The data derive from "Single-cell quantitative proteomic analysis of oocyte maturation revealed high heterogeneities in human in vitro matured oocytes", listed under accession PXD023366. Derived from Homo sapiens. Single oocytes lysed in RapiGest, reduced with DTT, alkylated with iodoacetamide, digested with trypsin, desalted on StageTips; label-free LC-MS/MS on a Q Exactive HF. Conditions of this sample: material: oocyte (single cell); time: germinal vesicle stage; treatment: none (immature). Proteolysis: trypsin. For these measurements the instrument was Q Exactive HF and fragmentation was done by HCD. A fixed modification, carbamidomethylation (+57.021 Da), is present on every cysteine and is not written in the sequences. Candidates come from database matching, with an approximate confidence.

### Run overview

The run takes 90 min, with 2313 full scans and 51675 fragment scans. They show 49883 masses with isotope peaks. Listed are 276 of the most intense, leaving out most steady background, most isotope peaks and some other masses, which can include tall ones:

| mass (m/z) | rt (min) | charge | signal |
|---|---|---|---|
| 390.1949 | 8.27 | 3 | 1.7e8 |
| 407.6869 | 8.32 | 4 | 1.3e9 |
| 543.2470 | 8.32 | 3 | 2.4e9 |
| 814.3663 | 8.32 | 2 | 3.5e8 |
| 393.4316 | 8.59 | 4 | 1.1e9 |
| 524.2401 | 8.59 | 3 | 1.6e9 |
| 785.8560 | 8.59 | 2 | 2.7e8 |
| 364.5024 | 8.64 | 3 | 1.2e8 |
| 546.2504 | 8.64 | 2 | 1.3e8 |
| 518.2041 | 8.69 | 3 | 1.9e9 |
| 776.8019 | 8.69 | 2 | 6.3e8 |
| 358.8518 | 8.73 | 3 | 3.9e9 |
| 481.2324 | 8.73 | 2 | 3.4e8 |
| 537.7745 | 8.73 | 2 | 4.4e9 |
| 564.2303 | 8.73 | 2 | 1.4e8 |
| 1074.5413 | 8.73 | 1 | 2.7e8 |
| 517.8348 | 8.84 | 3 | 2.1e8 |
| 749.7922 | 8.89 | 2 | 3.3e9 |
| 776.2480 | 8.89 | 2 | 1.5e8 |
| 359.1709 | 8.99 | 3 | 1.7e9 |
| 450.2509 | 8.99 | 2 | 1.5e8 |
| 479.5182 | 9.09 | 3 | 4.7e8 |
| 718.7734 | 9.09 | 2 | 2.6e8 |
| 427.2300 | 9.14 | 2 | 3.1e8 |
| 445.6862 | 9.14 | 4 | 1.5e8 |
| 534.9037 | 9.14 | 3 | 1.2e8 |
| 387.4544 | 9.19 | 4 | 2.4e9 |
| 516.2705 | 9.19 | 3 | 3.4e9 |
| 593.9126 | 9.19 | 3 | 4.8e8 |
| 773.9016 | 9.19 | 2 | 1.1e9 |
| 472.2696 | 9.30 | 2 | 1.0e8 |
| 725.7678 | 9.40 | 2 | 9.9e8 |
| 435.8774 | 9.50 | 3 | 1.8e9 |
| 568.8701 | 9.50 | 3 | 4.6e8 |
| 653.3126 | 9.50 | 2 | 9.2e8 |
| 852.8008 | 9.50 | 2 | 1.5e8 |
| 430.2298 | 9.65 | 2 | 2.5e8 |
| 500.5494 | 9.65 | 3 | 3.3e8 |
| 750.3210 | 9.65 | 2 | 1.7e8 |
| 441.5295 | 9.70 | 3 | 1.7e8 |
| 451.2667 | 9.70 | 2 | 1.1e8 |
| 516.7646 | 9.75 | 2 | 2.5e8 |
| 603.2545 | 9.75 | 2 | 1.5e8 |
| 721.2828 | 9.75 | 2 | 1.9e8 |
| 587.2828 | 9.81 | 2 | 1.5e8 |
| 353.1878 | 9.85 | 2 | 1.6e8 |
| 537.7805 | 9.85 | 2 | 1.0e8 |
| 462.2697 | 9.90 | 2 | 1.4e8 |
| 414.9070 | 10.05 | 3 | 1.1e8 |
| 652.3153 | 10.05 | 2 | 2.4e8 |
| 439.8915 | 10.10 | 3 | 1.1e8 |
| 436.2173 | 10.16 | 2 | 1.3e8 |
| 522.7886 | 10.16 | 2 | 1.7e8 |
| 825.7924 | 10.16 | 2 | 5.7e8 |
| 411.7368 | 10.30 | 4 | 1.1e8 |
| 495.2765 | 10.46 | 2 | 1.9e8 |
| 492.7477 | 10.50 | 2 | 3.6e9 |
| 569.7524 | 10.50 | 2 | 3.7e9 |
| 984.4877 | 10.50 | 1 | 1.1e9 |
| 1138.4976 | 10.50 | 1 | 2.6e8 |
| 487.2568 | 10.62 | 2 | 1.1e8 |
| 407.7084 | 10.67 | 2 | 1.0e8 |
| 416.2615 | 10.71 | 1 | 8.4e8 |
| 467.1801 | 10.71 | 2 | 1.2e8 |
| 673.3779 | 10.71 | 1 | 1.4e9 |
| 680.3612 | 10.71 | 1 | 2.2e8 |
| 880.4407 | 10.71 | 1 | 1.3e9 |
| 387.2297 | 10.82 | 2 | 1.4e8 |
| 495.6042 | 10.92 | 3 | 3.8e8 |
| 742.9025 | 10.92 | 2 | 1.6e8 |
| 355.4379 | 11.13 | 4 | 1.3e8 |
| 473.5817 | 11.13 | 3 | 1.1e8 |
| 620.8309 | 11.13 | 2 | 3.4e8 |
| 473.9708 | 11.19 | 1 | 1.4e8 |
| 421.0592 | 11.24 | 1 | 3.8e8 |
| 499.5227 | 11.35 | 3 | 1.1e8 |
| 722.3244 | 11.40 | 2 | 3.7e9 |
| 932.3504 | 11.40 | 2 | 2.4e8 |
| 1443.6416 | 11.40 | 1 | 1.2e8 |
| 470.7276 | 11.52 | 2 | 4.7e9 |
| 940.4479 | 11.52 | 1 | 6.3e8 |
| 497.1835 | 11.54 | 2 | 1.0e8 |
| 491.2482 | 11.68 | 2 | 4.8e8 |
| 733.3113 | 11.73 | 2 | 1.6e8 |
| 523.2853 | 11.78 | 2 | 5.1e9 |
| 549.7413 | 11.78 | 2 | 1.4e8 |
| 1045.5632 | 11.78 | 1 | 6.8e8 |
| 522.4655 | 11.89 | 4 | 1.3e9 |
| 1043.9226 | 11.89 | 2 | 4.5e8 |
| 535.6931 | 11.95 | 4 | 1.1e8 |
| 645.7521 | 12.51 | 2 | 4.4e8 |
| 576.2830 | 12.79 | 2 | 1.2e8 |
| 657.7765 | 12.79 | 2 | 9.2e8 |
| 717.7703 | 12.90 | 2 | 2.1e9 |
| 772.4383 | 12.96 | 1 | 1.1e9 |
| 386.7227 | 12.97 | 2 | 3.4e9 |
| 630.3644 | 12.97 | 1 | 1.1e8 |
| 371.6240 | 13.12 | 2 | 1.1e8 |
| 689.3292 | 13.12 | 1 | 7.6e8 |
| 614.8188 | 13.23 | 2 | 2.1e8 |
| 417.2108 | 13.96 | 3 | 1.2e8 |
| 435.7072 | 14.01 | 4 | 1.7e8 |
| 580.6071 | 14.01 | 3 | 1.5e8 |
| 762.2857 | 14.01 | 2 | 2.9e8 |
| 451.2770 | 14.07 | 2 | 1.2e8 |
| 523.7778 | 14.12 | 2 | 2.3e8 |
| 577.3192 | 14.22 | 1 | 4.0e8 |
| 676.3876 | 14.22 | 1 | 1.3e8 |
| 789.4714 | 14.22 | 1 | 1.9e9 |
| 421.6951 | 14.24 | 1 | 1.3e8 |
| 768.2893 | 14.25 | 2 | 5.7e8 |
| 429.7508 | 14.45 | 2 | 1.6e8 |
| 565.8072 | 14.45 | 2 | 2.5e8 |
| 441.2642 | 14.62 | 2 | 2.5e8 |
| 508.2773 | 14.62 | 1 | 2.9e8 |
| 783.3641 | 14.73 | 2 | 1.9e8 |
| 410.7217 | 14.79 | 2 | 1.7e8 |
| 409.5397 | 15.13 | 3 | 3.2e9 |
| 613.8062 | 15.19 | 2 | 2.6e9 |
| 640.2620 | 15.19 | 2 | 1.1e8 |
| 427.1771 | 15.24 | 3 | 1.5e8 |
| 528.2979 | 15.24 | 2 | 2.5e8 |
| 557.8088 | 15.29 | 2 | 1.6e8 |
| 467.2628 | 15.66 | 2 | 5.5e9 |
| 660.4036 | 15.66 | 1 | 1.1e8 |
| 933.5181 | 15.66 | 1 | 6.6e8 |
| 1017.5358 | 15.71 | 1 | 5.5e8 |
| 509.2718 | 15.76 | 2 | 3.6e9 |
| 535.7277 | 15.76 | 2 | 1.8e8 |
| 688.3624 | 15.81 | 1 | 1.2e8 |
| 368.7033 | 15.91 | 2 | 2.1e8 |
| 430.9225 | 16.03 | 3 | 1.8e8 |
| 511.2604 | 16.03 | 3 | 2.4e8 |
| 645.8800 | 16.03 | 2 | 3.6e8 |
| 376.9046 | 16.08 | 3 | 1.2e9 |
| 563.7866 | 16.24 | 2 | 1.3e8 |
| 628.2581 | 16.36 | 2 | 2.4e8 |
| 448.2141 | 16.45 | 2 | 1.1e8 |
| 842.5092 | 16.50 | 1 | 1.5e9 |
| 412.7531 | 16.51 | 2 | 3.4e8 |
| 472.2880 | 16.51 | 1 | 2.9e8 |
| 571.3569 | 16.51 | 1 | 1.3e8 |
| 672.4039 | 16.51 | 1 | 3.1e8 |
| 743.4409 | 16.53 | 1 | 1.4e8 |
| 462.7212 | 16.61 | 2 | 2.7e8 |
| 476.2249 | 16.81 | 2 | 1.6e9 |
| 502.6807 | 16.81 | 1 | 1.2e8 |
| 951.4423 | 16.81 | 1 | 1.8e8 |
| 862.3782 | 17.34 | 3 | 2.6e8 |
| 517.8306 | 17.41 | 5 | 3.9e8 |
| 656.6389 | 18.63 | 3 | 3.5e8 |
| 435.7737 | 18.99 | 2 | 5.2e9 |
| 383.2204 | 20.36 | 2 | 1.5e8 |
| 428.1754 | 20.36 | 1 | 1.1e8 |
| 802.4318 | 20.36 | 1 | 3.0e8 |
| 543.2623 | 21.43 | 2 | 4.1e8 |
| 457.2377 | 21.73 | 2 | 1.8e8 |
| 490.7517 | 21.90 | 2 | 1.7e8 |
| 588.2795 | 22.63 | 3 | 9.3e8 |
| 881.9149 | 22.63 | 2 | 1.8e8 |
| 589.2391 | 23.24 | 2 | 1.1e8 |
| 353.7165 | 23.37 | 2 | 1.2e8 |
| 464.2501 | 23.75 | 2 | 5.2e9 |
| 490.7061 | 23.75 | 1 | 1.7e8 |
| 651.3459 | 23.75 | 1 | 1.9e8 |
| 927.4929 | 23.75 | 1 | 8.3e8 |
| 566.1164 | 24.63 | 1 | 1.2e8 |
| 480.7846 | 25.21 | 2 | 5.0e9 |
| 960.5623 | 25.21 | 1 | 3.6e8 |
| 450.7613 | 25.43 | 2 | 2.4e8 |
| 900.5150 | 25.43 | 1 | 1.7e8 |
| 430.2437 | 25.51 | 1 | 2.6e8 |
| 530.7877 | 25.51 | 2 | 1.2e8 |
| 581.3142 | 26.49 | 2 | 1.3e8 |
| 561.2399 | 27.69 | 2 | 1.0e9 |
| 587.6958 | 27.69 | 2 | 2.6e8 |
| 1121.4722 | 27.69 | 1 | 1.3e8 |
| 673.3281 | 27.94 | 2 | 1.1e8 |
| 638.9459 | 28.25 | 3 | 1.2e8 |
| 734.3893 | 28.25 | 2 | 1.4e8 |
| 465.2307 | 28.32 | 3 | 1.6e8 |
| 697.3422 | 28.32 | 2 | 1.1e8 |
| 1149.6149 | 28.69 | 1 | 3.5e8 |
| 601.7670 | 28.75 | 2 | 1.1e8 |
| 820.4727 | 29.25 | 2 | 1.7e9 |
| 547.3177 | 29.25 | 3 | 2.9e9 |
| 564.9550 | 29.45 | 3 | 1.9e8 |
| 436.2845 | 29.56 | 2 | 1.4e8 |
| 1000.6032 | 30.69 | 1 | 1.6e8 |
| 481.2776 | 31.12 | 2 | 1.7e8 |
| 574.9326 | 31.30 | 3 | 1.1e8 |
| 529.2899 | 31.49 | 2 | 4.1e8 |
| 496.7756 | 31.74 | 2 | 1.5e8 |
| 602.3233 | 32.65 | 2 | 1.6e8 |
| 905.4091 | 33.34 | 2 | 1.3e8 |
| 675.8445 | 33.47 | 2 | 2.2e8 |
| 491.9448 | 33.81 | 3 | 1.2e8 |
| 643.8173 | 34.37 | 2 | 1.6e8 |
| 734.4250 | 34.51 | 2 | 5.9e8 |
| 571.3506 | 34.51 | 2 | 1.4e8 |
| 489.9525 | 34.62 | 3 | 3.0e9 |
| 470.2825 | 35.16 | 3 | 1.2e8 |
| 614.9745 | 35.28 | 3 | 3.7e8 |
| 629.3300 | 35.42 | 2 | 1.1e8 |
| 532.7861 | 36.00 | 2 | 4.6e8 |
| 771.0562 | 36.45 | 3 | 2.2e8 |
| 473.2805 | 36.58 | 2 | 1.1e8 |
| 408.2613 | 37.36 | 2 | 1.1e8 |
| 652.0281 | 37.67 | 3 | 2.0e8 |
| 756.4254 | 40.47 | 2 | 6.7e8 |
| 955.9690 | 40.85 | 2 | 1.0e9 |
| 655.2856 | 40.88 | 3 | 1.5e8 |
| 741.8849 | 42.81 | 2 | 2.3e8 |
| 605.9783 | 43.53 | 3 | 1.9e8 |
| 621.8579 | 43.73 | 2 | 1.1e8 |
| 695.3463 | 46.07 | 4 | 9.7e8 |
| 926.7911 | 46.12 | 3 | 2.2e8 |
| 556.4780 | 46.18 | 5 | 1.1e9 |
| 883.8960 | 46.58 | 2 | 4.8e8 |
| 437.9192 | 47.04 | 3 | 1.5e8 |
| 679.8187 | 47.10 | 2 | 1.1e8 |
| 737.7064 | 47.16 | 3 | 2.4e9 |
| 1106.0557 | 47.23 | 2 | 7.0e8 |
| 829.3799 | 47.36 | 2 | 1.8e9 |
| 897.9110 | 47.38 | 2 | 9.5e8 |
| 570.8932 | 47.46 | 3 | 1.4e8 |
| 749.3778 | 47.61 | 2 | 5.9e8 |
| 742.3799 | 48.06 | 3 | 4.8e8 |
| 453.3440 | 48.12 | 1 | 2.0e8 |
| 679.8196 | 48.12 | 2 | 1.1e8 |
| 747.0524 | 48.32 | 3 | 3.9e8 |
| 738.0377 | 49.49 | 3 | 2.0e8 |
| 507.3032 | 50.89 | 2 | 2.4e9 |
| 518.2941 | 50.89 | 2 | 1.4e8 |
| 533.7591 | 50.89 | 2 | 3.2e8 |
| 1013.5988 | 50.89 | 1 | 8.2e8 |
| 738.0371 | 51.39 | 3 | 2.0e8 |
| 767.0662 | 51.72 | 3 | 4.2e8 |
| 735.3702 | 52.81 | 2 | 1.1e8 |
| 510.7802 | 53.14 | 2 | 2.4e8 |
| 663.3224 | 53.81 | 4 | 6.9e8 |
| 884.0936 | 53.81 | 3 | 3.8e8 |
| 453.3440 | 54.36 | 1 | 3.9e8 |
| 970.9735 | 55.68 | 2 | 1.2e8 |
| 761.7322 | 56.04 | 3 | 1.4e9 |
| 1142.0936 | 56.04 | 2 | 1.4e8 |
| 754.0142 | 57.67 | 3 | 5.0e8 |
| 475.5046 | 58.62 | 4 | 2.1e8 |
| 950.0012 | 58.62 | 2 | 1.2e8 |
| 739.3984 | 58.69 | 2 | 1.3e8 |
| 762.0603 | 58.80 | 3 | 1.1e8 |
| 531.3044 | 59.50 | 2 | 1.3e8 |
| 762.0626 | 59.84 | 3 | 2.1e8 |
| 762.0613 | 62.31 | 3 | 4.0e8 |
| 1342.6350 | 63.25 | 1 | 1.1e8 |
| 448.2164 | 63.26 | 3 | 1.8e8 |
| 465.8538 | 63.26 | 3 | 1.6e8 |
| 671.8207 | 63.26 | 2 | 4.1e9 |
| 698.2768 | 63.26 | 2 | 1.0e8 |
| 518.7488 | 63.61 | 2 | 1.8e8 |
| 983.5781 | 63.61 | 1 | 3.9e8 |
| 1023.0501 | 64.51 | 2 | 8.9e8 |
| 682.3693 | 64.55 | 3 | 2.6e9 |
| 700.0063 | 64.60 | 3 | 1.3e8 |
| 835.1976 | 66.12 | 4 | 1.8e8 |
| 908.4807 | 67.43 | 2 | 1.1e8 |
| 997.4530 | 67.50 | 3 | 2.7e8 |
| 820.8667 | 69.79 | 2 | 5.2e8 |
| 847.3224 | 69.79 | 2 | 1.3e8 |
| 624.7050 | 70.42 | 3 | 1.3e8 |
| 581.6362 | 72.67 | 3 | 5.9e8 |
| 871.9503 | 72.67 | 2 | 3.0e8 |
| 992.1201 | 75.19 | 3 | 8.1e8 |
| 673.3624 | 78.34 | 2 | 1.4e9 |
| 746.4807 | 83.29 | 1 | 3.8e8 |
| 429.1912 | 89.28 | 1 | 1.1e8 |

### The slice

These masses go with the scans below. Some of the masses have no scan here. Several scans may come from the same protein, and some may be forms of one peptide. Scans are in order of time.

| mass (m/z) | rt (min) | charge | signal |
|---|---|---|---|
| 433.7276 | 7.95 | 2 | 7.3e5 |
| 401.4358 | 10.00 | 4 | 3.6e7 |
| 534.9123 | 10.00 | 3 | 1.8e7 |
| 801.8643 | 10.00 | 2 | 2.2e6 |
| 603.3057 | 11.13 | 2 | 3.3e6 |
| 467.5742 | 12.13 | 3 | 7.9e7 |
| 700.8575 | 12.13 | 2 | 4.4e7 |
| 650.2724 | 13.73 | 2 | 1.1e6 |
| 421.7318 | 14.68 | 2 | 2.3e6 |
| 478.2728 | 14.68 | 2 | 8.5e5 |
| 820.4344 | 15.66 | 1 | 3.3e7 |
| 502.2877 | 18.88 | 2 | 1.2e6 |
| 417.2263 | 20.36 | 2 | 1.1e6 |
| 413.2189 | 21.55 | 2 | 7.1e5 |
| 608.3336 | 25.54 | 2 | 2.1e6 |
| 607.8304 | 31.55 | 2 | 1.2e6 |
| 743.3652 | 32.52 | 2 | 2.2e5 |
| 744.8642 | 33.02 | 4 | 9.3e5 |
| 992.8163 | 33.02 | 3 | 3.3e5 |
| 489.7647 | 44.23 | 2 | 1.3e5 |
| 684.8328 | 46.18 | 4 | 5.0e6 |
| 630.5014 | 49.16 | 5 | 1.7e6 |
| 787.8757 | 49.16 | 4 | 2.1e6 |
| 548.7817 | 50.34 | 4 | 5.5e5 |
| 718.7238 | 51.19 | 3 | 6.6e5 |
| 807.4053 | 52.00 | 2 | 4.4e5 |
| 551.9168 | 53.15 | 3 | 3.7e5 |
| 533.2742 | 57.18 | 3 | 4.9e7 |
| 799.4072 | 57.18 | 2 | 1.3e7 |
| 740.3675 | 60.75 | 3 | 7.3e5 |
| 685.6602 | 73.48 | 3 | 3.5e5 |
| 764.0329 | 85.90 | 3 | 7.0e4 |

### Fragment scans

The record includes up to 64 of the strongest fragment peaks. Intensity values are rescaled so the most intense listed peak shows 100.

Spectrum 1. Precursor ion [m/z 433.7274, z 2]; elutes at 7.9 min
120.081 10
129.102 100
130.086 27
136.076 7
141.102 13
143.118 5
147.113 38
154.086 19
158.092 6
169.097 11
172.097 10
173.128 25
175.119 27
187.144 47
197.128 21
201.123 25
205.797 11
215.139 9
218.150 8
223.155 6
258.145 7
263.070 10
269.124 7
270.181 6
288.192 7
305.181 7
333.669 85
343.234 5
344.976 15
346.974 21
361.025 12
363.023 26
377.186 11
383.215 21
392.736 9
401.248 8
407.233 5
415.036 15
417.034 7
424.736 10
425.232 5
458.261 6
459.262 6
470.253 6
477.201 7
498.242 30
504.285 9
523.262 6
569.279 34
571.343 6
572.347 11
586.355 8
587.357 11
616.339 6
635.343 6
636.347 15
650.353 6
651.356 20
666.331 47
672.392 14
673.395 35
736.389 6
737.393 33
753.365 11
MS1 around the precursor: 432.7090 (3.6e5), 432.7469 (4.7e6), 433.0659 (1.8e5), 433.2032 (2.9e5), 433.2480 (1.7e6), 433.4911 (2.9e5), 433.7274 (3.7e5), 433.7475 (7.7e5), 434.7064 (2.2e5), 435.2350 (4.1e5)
Assignment: ISPADAHR (0.99)
Protein: NACHT, LRR and PYD domains-containing protein 2 (NLRP2, Q9NX02)
Assignments: y1-NH3 158.09 | a2 173.13 | y1 175.12 | b2 201.12 | a3 270.18 | y6(2+) 333.67 | y7(2+) 377.19 | y3 383.22 | y4 498.24 | y5 569.28 | y6 666.33 | y7 753.37

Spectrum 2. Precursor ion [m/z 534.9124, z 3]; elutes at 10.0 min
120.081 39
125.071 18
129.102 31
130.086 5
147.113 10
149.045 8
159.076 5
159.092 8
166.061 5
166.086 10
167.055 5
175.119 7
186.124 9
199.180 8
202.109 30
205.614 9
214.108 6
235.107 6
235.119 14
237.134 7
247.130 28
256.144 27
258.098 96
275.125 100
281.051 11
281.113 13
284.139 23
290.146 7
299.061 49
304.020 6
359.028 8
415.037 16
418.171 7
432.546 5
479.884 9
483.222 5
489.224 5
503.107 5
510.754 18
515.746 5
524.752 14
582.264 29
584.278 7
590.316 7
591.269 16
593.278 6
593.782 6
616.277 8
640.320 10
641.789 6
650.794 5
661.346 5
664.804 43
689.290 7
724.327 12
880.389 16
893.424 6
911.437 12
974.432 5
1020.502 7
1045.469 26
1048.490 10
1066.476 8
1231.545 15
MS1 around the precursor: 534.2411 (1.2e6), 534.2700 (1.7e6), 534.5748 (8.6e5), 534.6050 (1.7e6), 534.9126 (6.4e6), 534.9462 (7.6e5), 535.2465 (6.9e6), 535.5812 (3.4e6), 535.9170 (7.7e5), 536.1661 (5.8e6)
Assignment: HHPWAERPSSHDF (0.99)
Protein: NACHT, LRR and PYD domains-containing protein 2 (NLRP2, Q9NX02)
Assignments: immonium F 120.08 | immonium W 159.09 | y1 166.09 | a2 247.13 | b2 275.13 | y2 281.11 | y3 418.17 | y12(3+) 489.22 | b10-H2O(2+) 584.28 | b10(2+) 593.28 | b10(2+) M+1 593.78 | y10(2+) 616.28 | int. PWAER 640.32 | y11(2+) 664.80 | y6 689.29 | y12-H2O(2+) 724.33 | y8 974.43 | y9 1045.47 | y10 1231.55

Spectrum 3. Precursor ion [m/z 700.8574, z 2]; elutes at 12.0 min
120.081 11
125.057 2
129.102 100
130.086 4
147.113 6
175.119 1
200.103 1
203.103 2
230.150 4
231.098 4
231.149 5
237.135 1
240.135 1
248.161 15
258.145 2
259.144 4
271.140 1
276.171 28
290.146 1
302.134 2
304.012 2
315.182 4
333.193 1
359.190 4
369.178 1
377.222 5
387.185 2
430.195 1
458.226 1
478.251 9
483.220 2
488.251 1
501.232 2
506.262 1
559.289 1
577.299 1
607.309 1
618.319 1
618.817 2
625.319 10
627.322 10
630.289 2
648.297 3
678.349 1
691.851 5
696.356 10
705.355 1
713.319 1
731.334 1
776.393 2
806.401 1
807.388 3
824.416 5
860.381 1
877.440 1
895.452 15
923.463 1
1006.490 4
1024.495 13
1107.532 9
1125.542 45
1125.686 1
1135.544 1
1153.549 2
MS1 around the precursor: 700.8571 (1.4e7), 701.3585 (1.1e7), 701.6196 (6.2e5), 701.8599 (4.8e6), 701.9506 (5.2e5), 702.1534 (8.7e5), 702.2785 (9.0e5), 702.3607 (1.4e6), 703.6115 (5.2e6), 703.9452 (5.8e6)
Assignment: FKTEAQAFTETK (0.99)
Protein: NACHT, LRR and PYD domains-containing protein 2 (NLRP2, Q9NX02)
Assignments: immonium F 120.08 | y1-H2O 129.10 | y1-NH3 130.09 | y1 147.11 | int. AQ 200.10 | int. TE-CO 203.10 | y2-H2O 230.15 | int. TE 231.10 | y2 248.16 | b2-NH3 259.14 | int. AQA 271.14 | b2 276.17 | int. TEA 302.13 | y3-H2O 359.19 | b3 377.22 | int. TEAQ 430.20 | y4 478.25 | b4-H2O 488.25 | b4 506.26 | b5-H2O 559.29 | b5 577.30 | y5-H2O 607.31 | y11-H2O(2+) 618.32 | y11-H2O(2+) M+1 618.82 | y5 625.32 | y11(2+) 627.32 | y6-H2O 678.35 | p-H2O(2+) 691.85 | y6 696.36 | b6 705.36 | b7 776.39 | y7-H2O 806.40 | y7-NH3 807.39 | y7 824.42 | y8-H2O 877.44 | y8 895.45 | b8 923.46 | y10-H2O 1107.53 | y10 1125.54 | b10-H2O 1135.54 | b10 1153.55

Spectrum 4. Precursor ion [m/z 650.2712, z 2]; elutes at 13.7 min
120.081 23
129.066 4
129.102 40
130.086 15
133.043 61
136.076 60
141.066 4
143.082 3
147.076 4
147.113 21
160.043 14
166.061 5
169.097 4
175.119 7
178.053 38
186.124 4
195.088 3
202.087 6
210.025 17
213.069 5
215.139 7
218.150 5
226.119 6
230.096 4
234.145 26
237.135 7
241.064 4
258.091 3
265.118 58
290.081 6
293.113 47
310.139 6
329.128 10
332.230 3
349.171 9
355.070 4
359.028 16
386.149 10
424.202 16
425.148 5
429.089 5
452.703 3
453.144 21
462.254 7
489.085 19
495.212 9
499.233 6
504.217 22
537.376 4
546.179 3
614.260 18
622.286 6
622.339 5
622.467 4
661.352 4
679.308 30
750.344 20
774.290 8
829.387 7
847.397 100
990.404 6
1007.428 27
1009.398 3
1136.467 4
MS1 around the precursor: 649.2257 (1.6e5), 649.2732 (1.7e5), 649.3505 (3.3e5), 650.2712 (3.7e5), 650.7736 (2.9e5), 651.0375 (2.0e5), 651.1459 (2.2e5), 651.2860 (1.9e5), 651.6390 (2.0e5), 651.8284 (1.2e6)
Assignment: YECPAGCLDSK (0.99)
Protein: Cysteine-rich secretory protein LCCL domain-containing 1 (CRISPLD1, Q9H336)
Assignments: int. AG 129.07 | y1-H2O 129.10 | y1-NH3 130.09 | immonium C(cam) 133.04 | immonium Y 136.08 | y1 147.11 | int. PA 169.10 | int. PAG 226.12 | int. CP-CO 230.10 | y2 234.15 | int. CP 258.09 | a2 265.12 | int. EC 290.08 | b2 293.11 | int. CPA 329.13 | y3 349.17 | int. CPAG 386.15 | y8(2+) 424.20 | a3 425.15 | b3 453.14 | y4 462.25 | y9-H2O(2+) 495.21 | int. PAGCL 499.23 | y9(2+) 504.22 | int. PAGCLD 614.26 | y5 622.29 | y6 679.31 | y7 750.34 | y8-H2O 829.39 | y8 847.40 | y9-NH3 990.40 | y9 1007.43 | y10 1136.47

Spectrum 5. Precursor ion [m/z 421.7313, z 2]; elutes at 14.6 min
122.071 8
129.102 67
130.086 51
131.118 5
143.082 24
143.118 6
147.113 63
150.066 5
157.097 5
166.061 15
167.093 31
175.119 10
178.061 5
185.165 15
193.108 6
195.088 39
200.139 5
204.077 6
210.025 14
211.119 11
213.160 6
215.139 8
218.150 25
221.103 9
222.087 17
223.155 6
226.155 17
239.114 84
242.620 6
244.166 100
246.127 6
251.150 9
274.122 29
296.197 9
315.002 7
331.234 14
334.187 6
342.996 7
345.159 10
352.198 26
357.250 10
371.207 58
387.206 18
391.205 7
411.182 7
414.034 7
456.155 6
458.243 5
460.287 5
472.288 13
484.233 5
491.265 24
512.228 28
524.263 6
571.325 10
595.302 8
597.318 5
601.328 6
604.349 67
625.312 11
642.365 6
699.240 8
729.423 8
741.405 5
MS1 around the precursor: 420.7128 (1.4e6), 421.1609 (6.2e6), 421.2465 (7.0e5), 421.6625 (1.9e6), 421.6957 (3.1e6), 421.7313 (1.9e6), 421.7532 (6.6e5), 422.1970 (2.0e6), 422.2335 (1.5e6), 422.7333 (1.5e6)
Assignment: THLCLAK (0.99)
Protein: NACHT, LRR and PYD domains-containing protein 2 (NLRP2, Q9NX02) (or a close relative)
Assignments: y1-H2O 129.10 | y1-NH3 130.09 | y1 147.11 | y2-H2O 200.14 | a2 211.12 | y2 218.15 | b2-H2O 221.10 | int. HL-CO 223.16 | b2 239.11 | int. LC-CO 246.13 | int. HL 251.15 | int. LC 274.12 | y3 331.23 | b3-H2O 334.19 | int. CLA 345.16 | b3 352.20 | y6(2+) 371.21 | int. LCL 387.21 | int. HLC 411.18 | int. LCLA 458.24 | a4 484.23 | y4 491.27 | b4 512.23 | int. HLCL 524.26 | a5 597.32 | y5 604.35 | b5 625.31 | y6 741.41

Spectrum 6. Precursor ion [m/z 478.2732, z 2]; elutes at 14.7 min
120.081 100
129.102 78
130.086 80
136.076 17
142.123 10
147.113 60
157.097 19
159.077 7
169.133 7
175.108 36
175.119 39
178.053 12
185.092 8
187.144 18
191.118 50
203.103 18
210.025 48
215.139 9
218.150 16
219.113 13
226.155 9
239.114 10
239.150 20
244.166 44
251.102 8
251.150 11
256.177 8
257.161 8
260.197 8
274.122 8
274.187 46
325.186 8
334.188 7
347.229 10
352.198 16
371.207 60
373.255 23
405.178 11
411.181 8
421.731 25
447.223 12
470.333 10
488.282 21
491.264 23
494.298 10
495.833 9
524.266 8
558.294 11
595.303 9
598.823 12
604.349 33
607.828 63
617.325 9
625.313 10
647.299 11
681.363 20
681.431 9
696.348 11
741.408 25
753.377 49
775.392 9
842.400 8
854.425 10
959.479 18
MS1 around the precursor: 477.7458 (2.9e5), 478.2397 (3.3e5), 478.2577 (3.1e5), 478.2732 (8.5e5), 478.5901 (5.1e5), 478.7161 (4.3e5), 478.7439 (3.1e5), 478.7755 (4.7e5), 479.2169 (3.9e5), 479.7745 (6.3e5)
Relative to scan 5, this peptide measures about 113.08 Da heavier. The two peak together, so the shorter may have broken off the longer in the ion source. Recurring here: scan 5's y1, y2, y4, y5, y6 and y6(2+). Moved by the same mass: that scan's b2 to 352.20 (b3 here), b4 to 625.31 (b5 here).
Assignment: LTHLCLAK (0.99)
Protein: NACHT, LRR and PYD domains-containing protein 2 (NLRP2, Q9NX02) (or a close relative)
Assignments: y1-H2O 129.10 | y1-NH3 130.09 | y1 147.11 | a2 187.14 | b2 215.14 | y2 218.15 | b3-H2O 334.19 | b3 352.20 | y6(2+) 371.21 | int. HLC 411.18 | y7(2+) 421.73 | y4 491.26 | int. HLCL 524.27 | y5 604.35 | b5 625.31 | y6 741.41
Likely also present: AFVRPSGTEDVVR [z=3] - y1 175.12 | b2 219.11 | y2 274.19 | y3 373.26 | y4 488.28 | y5 617.33 | y7 775.39 | y9 959.48

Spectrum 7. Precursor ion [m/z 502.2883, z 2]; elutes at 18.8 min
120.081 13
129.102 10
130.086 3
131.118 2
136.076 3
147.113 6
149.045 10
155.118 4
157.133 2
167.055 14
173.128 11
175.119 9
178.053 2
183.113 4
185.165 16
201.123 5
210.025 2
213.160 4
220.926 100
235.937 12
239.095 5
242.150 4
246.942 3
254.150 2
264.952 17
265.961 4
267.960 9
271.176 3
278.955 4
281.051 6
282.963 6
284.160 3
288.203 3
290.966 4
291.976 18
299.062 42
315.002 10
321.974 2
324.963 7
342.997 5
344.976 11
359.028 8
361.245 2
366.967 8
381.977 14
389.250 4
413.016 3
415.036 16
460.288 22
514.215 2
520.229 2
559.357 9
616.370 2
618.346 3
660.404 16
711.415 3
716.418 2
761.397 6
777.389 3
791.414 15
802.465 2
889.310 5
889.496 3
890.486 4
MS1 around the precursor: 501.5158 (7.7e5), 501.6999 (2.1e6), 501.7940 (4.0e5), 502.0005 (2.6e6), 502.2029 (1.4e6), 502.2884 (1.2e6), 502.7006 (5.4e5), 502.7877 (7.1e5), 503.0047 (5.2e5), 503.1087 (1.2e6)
Assignment: IVSVDETIK (0.55)
Protein: T-complex protein 1 subunit eta (CCT7, Q99832), if the peptide is right
Assignments: y1-H2O 129.10 | y1-NH3 130.09 | y1 147.11 | a2 185.17 | b2 213.16 | y3 361.25 | y7 791.41 | y8 890.49

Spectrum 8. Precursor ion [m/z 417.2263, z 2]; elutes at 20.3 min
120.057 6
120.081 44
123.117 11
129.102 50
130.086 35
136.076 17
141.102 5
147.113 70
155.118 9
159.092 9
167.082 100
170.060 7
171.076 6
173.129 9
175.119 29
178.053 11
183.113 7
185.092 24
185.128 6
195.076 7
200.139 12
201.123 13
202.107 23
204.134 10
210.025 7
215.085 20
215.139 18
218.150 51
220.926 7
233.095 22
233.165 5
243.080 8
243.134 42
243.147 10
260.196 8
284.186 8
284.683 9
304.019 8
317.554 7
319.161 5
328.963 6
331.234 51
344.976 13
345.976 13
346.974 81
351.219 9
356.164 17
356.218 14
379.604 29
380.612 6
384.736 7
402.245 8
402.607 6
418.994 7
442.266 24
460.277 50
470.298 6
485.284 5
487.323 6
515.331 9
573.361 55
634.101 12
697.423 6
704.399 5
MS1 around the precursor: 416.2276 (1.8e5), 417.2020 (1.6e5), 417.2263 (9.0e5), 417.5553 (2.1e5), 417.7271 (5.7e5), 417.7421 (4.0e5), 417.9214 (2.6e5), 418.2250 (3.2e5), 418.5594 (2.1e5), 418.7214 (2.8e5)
Assignment: EMLELAK (0.99)
Protein: 26S proteasome non-ATPase regulatory subunit 14 (PSMD14, O00487)
Assignments: y1-H2O 129.10 | y1-NH3 130.09 | y1 147.11 | y2-H2O 200.14 | y2-NH3 201.12 | y2 218.15 | a2 233.10 | b2-H2O 243.08 | y3 331.23 | b3-H2O 356.16 | int. LEL 356.22 | y4-H2O 442.27 | y4 460.28 | y5 573.36 | y6 704.40

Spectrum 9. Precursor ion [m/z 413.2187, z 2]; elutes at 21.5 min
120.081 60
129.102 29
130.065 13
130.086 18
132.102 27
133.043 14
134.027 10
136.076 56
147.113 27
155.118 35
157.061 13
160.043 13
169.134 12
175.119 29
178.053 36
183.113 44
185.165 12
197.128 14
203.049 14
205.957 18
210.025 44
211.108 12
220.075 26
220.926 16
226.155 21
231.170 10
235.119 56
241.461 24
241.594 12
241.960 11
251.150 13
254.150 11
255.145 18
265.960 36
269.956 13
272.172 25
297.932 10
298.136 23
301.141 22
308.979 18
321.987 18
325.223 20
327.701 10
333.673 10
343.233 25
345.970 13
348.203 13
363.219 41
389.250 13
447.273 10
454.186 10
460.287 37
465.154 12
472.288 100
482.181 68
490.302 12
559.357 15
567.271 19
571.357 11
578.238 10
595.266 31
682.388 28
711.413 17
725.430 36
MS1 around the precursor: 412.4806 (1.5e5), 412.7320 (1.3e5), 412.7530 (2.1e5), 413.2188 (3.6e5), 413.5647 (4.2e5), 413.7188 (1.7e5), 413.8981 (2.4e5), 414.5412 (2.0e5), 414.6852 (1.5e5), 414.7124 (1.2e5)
Assignment: unknown

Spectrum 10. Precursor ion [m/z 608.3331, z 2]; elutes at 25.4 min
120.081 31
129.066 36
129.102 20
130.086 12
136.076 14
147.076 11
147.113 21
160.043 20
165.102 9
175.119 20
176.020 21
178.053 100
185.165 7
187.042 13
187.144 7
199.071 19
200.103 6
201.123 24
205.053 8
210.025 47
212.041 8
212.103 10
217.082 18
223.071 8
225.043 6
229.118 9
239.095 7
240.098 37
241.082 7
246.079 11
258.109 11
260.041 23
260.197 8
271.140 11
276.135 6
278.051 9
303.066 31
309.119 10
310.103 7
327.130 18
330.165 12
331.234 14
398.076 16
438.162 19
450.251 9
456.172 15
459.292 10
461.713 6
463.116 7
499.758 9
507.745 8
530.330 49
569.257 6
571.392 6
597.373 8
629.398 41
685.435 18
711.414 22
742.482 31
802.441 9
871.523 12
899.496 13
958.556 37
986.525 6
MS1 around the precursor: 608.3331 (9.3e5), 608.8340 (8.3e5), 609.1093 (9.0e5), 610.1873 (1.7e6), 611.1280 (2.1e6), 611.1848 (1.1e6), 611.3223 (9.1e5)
Assignment: EQSELVAQALK (0.99)
Protein: DnaJ homolog subfamily C member 13 (DNAJC13, O75165)
Assignments: y1-H2O 129.10 | y1-NH3 130.09 | y1 147.11 | b2-H2O 240.10 | b2-NH3 241.08 | b2 258.11 | y2 260.20 | int. AQA 271.14 | b3-H2O 327.13 | int. SEL 330.17 | y3 331.23 | b4-H2O 456.17 | y4 459.29 | y5 530.33 | b5-H2O 569.26 | y6 629.40 | y7 742.48 | y8 871.52 | y9 958.56

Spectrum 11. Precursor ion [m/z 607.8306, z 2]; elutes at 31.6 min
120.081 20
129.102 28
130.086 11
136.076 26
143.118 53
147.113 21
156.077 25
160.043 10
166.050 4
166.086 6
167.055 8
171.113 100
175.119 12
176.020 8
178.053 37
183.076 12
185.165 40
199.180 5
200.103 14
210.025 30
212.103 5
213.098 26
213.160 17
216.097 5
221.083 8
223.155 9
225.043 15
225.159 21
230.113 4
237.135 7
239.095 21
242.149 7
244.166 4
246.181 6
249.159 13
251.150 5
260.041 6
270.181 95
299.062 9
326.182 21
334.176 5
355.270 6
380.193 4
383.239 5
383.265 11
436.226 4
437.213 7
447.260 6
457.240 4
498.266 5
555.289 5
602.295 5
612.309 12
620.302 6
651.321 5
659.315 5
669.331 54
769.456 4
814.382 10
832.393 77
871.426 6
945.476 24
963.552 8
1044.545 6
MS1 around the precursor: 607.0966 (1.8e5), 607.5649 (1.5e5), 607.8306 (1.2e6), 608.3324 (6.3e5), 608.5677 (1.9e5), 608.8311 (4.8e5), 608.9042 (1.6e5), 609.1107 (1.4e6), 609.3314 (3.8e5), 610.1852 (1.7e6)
Assignment: AVVIYGGTQLGH (0.99)
Protein: Probable ATP-dependent RNA helicase DDX4 (DDX4, Q9NQI0)
Assignments: immonium Y 136.08 | a2 143.12 | y1 156.08 | b2 171.11 | int. VI-CO 185.17 | int. TQ-H2O 212.10 | y2 213.10 | int. VI 213.16 | int. GGT 216.10 | int. TQ 230.11 | int. QL 242.15 | b3 270.18 | y3 326.18 | int. IYG 334.18 | a4 355.27 | b4 383.27 | y4-NH3 437.21 | y5 555.29 | y6 612.31 | y7-H2O 651.32 | y7 669.33 | y8-H2O 814.38 | y8 832.39 | y9 945.48 | y10 1044.55

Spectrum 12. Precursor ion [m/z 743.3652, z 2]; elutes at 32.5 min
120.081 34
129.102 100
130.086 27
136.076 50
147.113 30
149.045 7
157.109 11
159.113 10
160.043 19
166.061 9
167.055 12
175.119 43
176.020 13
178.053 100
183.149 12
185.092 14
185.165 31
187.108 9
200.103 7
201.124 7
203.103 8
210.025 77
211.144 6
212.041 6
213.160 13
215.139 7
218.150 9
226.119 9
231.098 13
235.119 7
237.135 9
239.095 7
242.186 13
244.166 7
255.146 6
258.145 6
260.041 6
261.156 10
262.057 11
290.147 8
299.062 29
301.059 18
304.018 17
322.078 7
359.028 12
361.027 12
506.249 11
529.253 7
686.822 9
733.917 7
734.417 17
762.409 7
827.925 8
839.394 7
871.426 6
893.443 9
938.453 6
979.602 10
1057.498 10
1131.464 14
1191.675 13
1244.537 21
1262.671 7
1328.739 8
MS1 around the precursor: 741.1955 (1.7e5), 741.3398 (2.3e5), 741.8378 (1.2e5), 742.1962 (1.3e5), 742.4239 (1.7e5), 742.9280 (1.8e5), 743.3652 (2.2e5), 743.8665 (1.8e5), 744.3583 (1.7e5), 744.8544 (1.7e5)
Assignment: LKIDDFNDELNK with a sodium ion in place of a proton (+21.982 Da) (unlocalised) (0.40)
Protein: NACHT, LRR and PYD domains-containing protein 2 (NLRP2, Q9NX02), if the peptide is right
Assignments: immonium F 120.08 | y1-H2O 129.10 | y1-NH3 130.09 | y1 147.11 | b2 242.19 | y2 261.16 | y11(2+) 686.82 | y9 1131.46 | y10 1244.54

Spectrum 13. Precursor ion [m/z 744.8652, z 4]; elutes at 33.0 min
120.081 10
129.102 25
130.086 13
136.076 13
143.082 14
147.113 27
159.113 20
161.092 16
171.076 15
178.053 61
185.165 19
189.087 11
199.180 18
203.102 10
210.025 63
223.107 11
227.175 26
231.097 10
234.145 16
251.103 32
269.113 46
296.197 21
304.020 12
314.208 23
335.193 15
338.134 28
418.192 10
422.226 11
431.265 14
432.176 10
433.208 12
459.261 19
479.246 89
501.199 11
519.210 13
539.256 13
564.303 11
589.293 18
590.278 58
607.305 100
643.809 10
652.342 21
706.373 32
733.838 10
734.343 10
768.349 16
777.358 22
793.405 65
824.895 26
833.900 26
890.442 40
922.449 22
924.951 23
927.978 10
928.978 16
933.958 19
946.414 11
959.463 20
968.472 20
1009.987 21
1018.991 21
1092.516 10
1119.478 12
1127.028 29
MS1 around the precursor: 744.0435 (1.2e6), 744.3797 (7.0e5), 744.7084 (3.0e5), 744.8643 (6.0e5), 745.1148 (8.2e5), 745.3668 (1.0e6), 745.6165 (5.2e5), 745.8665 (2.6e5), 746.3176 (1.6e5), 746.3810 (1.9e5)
Assignment: STQTAEDKEEPLHSIISSTESVQGSTSK (0.99)
Protein: Heat shock protein 75 kDa, mitochondrial (TRAP1, Q12931)
Assignments: y1-H2O 129.10 | y1-NH3 130.09 | y1 147.11 | a2 161.09 | b2-H2O 171.08 | b2 189.09 | int. II-CO 199.18 | y4-NH3(2+) 203.10 | int. II 227.18 | int. TE 231.10 | y2 234.15 | int. SII-H2O 296.20 | int. SII 314.21 | y3 335.19 | b4 418.19 | y4 422.23 | y5 479.25 | y6-H2O 589.29 | y6-NH3 590.28 | y6 607.31 | y7 706.37 | b13(2+) 733.84 | b13(2+) M+1 734.34 | b14-H2O(2+) 768.35 | b14(2+) 777.36 | y8 793.41 | b15-H2O(2+) 824.90 | b15(2+) 833.90 | b16(2+) 890.44 | y9 922.45 | b17-H2O(2+) 924.95 | b17(2+) 933.96 | b18-H2O(2+) 968.47 | b19-H2O(2+) 1018.99 | b20(2+) 1092.52 | b10 1119.48 | b21-H2O(2+) 1127.03

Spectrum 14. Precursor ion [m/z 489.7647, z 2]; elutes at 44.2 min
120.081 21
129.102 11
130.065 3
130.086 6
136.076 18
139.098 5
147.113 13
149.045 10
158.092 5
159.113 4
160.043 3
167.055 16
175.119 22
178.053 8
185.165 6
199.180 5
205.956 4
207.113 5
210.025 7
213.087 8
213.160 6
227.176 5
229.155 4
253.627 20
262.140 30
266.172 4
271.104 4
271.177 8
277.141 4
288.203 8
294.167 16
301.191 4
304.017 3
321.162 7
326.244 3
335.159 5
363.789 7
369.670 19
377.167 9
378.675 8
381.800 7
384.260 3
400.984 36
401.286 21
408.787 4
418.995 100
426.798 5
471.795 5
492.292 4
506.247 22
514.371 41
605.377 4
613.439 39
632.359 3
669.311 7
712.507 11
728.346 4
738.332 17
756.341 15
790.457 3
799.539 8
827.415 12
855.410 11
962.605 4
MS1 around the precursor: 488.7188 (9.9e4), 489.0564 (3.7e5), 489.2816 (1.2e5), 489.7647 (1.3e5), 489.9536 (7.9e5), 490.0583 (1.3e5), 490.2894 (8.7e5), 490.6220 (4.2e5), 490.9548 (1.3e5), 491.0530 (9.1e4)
Assignment: GMNALFGLR (0.90)
Protein: C2 domain-containing protein 5 (C2CD5, Q86YS7)
Assignments: immonium F 120.08 | y1-NH3 158.09 | y1 175.12 | y2-NH3 271.18 | y2 288.20 | y4 492.29 | y5 605.38 | y7 790.46
Likely also present: RHPDYSVVLLLR [z=3] - b2 294.17 | y3 401.29 | b4 506.25 | y4 514.37 | y5 613.44 | b5 669.31 | y6 712.51 | b6 756.34 | y7 799.54 | b7 855.41 | y8 962.61

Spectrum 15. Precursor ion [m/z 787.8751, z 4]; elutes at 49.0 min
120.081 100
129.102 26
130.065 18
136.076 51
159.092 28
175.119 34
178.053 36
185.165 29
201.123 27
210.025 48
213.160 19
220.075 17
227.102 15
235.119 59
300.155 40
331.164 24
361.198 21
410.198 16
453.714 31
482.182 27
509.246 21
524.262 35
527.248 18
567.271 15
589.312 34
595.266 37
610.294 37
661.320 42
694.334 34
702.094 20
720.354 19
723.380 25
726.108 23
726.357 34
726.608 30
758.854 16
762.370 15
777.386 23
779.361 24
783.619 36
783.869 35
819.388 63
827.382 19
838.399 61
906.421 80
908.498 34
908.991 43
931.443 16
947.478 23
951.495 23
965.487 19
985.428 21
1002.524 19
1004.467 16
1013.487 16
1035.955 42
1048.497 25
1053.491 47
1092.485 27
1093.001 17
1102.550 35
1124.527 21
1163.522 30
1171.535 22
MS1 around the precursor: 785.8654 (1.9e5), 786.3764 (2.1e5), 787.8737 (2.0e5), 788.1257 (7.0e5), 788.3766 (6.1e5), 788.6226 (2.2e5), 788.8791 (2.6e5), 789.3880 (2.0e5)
Assignment: CSPHLVLSALTSDNHGATYAFSGTHYWR (0.99)
Protein: Hemopexin (HPX, P02790)
Assignments: immonium F 120.08 | immonium Y 136.08 | immonium W 159.09 | y1 175.12 | int. LV-CO 185.17 | int. LS 201.12 | int. LV 213.16 | a2 220.08 | int. PH 235.12 | y4(2+) 331.16 | y2 361.20 | y6(2+) 410.20 | y7(2+) 453.71 | b4 482.18 | y3 524.26 | y8(2+) 527.25 | a5 567.27 | b5 595.27 | y4 661.32 | b6 694.33 | y26(4+) 726.11 | y26(4+) M+1 726.36 | y26(4+) M+2 726.61 | y13(2+) 758.85 | y5 762.37 | p-NH3(4+) 783.62 | p-NH3(4+) M+1 783.87 | y6 819.39 | y14(2+) 827.38 | y7 906.42 | b18(2+) 931.44 | b9-H2O 947.48 | b9 965.49 | y17(2+) 985.43 | b19-NH3(2+) 1004.47 | y18(2+) 1035.96 | b20(2+) 1048.50 | y8 1053.49 | y9 1124.53 | y21(2+) 1171.54

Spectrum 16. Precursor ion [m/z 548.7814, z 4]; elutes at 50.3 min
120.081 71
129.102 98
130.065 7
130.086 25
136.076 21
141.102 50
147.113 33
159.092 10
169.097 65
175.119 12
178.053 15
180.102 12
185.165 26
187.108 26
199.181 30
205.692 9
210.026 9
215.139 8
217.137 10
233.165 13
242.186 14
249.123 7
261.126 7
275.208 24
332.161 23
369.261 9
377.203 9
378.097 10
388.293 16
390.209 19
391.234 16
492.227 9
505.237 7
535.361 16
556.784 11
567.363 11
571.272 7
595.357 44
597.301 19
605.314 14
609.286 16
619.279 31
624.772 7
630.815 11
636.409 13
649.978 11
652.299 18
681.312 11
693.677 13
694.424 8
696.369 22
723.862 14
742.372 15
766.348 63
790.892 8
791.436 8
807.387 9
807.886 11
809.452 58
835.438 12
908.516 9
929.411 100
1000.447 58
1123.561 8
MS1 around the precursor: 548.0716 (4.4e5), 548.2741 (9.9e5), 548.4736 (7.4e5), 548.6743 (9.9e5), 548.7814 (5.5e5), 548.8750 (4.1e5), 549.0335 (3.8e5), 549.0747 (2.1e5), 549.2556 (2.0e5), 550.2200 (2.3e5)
Assignment: LLEEIEEKNPQLIIDTEK plus a calcium ion in place of two protons (+37.947 Da), site not determined (0.40)
Protein: NACHT, LRR and PYD domains-containing protein 2 (NLRP2, Q9NX02), if the peptide is right
Assignments: y1-H2O 129.10 | y1-NH3 130.09 | y1 147.11 | y3-H2O(2+) 180.10 | a2 199.18 | y3 377.20 | y4 492.23 | y5 605.31 | b11(2+) 681.31 | y17(3+) 693.68

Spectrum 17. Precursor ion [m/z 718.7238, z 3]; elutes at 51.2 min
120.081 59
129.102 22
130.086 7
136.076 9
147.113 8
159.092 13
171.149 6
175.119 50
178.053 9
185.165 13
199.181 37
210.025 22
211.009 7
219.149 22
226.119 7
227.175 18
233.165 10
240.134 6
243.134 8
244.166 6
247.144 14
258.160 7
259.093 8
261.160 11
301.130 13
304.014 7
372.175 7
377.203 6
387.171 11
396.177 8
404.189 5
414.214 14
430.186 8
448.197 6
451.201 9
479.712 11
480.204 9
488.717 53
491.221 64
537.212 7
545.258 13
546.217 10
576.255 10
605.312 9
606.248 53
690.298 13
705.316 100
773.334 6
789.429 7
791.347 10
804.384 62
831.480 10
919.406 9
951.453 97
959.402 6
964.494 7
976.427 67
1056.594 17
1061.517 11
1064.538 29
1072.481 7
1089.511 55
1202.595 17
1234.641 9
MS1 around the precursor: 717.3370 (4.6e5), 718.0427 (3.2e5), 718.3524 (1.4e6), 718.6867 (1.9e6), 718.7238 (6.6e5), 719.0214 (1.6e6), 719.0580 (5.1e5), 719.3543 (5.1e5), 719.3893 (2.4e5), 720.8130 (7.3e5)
Assignment: LLEEIEEKNPQLIIDTEK (0.90)
Protein: NACHT, LRR and PYD domains-containing protein 2 (NLRP2, Q9NX02)
Assignments: y1-H2O 129.10 | y1-NH3 130.09 | y1 147.11 | a2 199.18 | b2 227.18 | y3 377.20 | y5 605.31 | y7 831.48 | y16(2+) 964.49 | y9 1056.59

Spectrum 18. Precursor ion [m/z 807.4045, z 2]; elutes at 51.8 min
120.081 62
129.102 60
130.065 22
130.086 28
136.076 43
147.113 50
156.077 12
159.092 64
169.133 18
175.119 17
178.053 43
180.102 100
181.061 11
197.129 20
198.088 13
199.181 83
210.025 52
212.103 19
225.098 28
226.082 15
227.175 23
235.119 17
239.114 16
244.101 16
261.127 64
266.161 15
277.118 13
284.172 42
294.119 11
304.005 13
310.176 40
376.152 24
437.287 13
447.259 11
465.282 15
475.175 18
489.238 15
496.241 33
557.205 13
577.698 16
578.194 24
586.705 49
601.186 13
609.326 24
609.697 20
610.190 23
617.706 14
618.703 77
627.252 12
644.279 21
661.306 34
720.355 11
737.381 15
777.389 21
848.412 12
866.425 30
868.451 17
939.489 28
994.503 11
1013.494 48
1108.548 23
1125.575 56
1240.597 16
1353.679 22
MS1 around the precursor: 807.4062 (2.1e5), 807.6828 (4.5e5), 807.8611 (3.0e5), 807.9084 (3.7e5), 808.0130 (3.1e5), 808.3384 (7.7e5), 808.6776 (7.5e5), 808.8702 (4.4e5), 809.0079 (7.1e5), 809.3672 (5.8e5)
Assignment: LM[+15.9949]LDWAEDNLIHK (0.99)
Protein: NACHT, LRR and PYD domains-containing protein 2 (NLRP2, Q9NX02)
Assignments: y1-H2O 129.10 | y1-NH3 130.09 | y1 147.11 | immonium W 159.09 | b2-CH4SO 197.13 | b2 261.13 | y2-H2O 266.16 | y2 284.17 | int. M[+15.9949]LD 376.15 | b4 489.24 | y7 868.45 | y8 939.49 | y9-NH3 1108.55 | y9 1125.58 | y10 1240.60 | y11 1353.68

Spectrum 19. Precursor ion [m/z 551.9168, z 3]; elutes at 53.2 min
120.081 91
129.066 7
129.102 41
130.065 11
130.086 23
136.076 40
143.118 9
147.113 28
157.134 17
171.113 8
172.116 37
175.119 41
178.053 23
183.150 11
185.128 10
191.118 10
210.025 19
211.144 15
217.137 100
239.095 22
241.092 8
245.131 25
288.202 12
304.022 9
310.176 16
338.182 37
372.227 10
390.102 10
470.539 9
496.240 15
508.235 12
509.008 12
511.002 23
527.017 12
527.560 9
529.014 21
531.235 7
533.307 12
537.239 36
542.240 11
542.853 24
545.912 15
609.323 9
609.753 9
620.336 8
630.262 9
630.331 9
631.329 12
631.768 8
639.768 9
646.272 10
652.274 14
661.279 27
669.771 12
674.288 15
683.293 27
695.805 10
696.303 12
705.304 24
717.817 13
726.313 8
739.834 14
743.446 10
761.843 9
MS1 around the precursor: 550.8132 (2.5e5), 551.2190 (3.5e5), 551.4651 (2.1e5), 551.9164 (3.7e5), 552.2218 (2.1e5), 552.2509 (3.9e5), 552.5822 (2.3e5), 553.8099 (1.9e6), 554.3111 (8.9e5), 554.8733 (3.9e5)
Assignment: MLFETLTCSSGTLR plus a calcium ion in place of two protons (+37.947 Da), site not determined (0.90)
Protein: NACHT, LRR and PYD domains-containing protein 2 (NLRP2, Q9NX02)
Assignments: immonium F 120.08 | y1 175.12 | a2 217.14 | b2 245.13 | y2 288.20 | y3-NH3 372.23 | y12(3+) 470.54 | y13(3+) 508.24 | y5 533.31 | p-H2O(3+) 545.91 | y6 620.34 | y11(2+) 631.77 | y12-H2O(2+) 696.30 | y12(2+) 705.30 | y13(2+) 761.84

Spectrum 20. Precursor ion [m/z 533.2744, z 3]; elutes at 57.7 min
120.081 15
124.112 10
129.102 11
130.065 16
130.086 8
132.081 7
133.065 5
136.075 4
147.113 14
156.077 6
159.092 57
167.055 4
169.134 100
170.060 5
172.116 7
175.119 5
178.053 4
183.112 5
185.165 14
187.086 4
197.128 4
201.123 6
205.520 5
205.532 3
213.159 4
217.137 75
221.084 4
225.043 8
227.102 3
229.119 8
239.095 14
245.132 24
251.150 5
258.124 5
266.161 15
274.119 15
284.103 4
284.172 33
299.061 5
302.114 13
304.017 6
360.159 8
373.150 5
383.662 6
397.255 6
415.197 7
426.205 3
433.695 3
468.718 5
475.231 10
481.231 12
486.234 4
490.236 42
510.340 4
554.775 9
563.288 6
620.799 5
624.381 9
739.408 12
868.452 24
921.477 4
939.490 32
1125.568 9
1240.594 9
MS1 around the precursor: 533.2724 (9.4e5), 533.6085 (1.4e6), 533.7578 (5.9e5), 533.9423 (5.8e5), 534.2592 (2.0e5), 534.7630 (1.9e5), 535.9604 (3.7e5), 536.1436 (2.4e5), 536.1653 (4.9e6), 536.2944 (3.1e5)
Compared with scan 18, the neutral mass is about 15.99 Da lighter. The peaks in common include scan 18's y1, y2, y7, y8, y9 and y10. Shifted by that mass: that scan's b2 to 245.13.
Assignment: LMLDWAEDNLIHK (0.99)
Protein: NACHT, LRR and PYD domains-containing protein 2 (NLRP2, Q9NX02)
Assignments: y1-H2O 129.10 | y1-NH3 130.09 | y1 147.11 | immonium W 159.09 | int. LD-CO 201.12 | a2 217.14 | int. LD 229.12 | b2 245.13 | int. IH 251.15 | int. WA 258.12 | y2-H2O 266.16 | int. DW-CO 274.12 | y2 284.17 | int. DW 302.11 | int. MLD 360.16 | int. DWA 373.15 | y3 397.26 | int. LDW 415.20 | int. LDWA 486.23 | y4 510.34 | y9-NH3(2+) 554.78 | y9(2+) 563.29 | y10(2+) 620.80 | y5 624.38 | y6 739.41 | y7 868.45 | y8-H2O 921.48 | y8 939.49 | y9 1125.57 | y10 1240.59

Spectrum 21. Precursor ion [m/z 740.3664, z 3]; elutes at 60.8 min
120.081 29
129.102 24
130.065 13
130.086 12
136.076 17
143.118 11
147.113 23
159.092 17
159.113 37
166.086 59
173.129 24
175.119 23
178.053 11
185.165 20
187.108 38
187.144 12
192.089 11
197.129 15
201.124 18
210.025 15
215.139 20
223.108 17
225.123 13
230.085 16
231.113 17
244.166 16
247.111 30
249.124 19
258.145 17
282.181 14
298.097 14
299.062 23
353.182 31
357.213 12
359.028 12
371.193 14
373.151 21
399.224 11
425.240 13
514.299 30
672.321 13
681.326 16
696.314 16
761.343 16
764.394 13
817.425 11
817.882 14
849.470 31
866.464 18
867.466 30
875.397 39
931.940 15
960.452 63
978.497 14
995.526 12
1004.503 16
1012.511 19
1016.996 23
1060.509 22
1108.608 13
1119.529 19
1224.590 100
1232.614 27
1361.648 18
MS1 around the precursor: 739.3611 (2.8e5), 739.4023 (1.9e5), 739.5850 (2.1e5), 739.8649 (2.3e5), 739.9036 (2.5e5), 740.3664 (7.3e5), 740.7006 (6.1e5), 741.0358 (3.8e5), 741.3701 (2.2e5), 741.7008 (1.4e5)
Assignment: VSLGIDICHPDTFSYPIER (0.99)
Protein: Actin-like protein 8 (ACTL8, Q9H568)
Assignments: immonium F 120.08 | immonium Y 136.08 | a2 159.11 | int. SL-CO 173.13 | y1 175.12 | b2 187.11 | int. SL 201.12 | int. TF-H2O 231.11 | int. TF 249.12 | int. SLG 258.15 | b3-H2O 282.18 | int. CH 298.10 | b4 357.21 | int. LGID 399.22 | y4 514.30 | y11-H2O(2+) 672.32 | y11(2+) 681.33 | y12(2+) 761.34 | y6 764.39 | y13(2+) 817.88 | y14(2+) 875.40 | y15(2+) 931.94 | y16(2+) 960.45 | y8 1012.51 | y17(2+) 1017.00 | y18(2+) 1060.51 | y10 1224.59 | y11 1361.65

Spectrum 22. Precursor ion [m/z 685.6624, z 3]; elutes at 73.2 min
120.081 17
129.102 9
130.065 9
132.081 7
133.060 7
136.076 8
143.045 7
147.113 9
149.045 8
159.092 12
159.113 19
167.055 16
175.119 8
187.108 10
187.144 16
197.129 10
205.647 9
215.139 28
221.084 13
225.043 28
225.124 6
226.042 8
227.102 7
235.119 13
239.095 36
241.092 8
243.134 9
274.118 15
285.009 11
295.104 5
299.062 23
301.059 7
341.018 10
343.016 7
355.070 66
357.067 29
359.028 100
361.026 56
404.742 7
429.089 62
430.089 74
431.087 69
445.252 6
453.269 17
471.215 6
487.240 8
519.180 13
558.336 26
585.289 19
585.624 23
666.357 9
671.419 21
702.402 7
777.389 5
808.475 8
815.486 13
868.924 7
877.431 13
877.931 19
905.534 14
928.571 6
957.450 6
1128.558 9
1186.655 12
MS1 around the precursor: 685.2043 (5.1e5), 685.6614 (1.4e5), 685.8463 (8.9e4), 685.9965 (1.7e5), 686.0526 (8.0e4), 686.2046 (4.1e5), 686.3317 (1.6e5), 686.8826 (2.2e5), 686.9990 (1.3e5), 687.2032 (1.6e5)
Assignment: DWPELQDDIPHILAQAR plus a potassium ion in place of a proton (+37.956 Da), site not determined (0.40)
Protein: NACHT, LRR and PYD domains-containing protein 2 (NLRP2, Q9NX02), if the peptide is right
Assignments: immonium W 159.09 | y1 175.12 | a2 274.12 | y7(2+) 404.74 | y4 445.25 | y8(2+) 453.27 | y5 558.34 | y15(3+) 585.29 | y15(3+) M+1 585.62 | y6 671.42 | y7 808.48 | y15-NH3(2+) 868.92 | y15(2+) 877.43 | y15(2+) M+1 877.93 | y8 905.53

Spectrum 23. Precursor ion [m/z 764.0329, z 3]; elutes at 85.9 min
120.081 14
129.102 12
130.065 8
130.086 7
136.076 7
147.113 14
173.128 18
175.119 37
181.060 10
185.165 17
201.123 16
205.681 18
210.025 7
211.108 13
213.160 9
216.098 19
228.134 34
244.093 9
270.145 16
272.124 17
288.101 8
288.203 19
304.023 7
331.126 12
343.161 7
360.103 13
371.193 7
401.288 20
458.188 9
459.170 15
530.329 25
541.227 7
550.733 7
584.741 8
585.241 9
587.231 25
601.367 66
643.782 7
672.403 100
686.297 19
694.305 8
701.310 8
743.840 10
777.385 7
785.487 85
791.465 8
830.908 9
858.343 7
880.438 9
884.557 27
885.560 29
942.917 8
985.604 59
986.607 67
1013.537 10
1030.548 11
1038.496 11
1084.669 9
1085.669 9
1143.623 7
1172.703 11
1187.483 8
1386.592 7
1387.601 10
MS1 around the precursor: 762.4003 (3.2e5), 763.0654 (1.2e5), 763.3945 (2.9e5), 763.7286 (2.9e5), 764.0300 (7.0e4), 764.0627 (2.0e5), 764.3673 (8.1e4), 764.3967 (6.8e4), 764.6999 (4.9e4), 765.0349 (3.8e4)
Assignment: SQDAEVGDGTTSVTLLAAEFLK + a calcium ion in place of two protons (+37.947 Da) (site open) (0.40)
Protein: T-complex protein 1 subunit eta (CCT7, Q99832), if the peptide is right
Assignments: immonium F 120.08 | y1-H2O 129.10 | y1-NH3 130.09 | y1 147.11 | b2 216.10 | b3 331.13 | y7 791.47 | y16(2+) 830.91 | y17(2+) 880.44

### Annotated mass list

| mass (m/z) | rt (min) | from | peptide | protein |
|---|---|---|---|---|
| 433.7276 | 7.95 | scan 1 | ISPADAHR | NLRP2 |
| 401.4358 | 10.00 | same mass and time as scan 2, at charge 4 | HHPWAERPSSHDF | NLRP2 |
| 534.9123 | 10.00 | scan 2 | HHPWAERPSSHDF | NLRP2 |
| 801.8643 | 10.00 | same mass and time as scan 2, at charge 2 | HHPWAERPSSHDF | NLRP2 |
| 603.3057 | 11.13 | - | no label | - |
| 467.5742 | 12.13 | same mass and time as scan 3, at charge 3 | FKTEAQAFTETK | NLRP2 |
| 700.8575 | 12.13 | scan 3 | FKTEAQAFTETK | NLRP2 |
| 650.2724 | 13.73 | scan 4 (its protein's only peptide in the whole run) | YECPAGCLDSK | CRISPLD1 (rests on one peptide) |
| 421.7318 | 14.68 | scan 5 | THLCLAK | NLRP2 (or a close relative) |
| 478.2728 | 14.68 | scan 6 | LTHLCLAK | NLRP2 (or a close relative) |
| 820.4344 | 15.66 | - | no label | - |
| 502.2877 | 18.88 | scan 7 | IVSVDETIK (uncertain) | CCT7, if the peptide is right |
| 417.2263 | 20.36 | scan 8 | EMLELAK | PSMD14 |
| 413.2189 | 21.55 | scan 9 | no label | - |
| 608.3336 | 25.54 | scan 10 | EQSELVAQALK | DNAJC13 |
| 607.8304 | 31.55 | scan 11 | AVVIYGGTQLGH | DDX4 |
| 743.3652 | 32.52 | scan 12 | LKIDDFNDELNK, carrying a sodium ion in place of a proton (+21.982 Da) at an undetermined site (only a guess) | NLRP2, if the peptide is right |
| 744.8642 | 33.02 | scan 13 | STQTAEDKEEPLHSIISSTESVQGSTSK | TRAP1 |
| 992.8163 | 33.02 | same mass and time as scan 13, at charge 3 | STQTAEDKEEPLHSIISSTESVQGSTSK | TRAP1 |
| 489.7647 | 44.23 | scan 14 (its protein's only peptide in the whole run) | GMNALFGLR | C2CD5 (rests on one peptide) |
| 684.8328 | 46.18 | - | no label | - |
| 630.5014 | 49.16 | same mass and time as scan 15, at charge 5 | CSPHLVLSALTSDNHGATYAFSGTHYWR | HPX |
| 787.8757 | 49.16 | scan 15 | CSPHLVLSALTSDNHGATYAFSGTHYWR | HPX |
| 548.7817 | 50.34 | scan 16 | LLEEIEEKNPQLIIDTEK with a calcium ion in place of two protons (+37.947 Da) (unlocalised) (only a guess) | NLRP2, if the peptide is right |
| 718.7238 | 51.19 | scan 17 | LLEEIEEKNPQLIIDTEK | NLRP2 |
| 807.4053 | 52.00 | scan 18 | LM[+15.9949]LDWAEDNLIHK | NLRP2 |
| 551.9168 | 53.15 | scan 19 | MLFETLTCSSGTLR and a calcium ion in place of two protons (+37.947 Da), position not fixed by the fragments | NLRP2 |
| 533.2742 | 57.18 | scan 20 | LMLDWAEDNLIHK | NLRP2 |
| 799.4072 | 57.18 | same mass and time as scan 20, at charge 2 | LMLDWAEDNLIHK | NLRP2 |
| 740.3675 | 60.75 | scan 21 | VSLGIDICHPDTFSYPIER | ACTL8 |
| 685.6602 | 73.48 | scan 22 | DWPELQDDIPHILAQAR with a potassium ion in place of a proton (+37.956 Da); the site is not settled (only a guess) | NLRP2, if the peptide is right |
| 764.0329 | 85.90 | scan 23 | SQDAEVGDGTTSVTLLAAEFLK with a calcium ion in place of two protons (+37.947 Da) (unlocalised) (only a guess) | CCT7, if the peptide is right |

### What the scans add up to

- Scans 1, 2, 3, 5, 6, 17, 18, 19 and 20: 8 peptides of NACHT, LRR and PYD domains-containing protein 2 (NLRP2, Q9NX02). These scans cover residues 127-138, 226-238, 738-745, 870-877, 1001-1014 and 1030-1060 of its 1062 residues. 2 of the peptides could also come from a close relative. Scans 12, 16 and 22 may belong here too.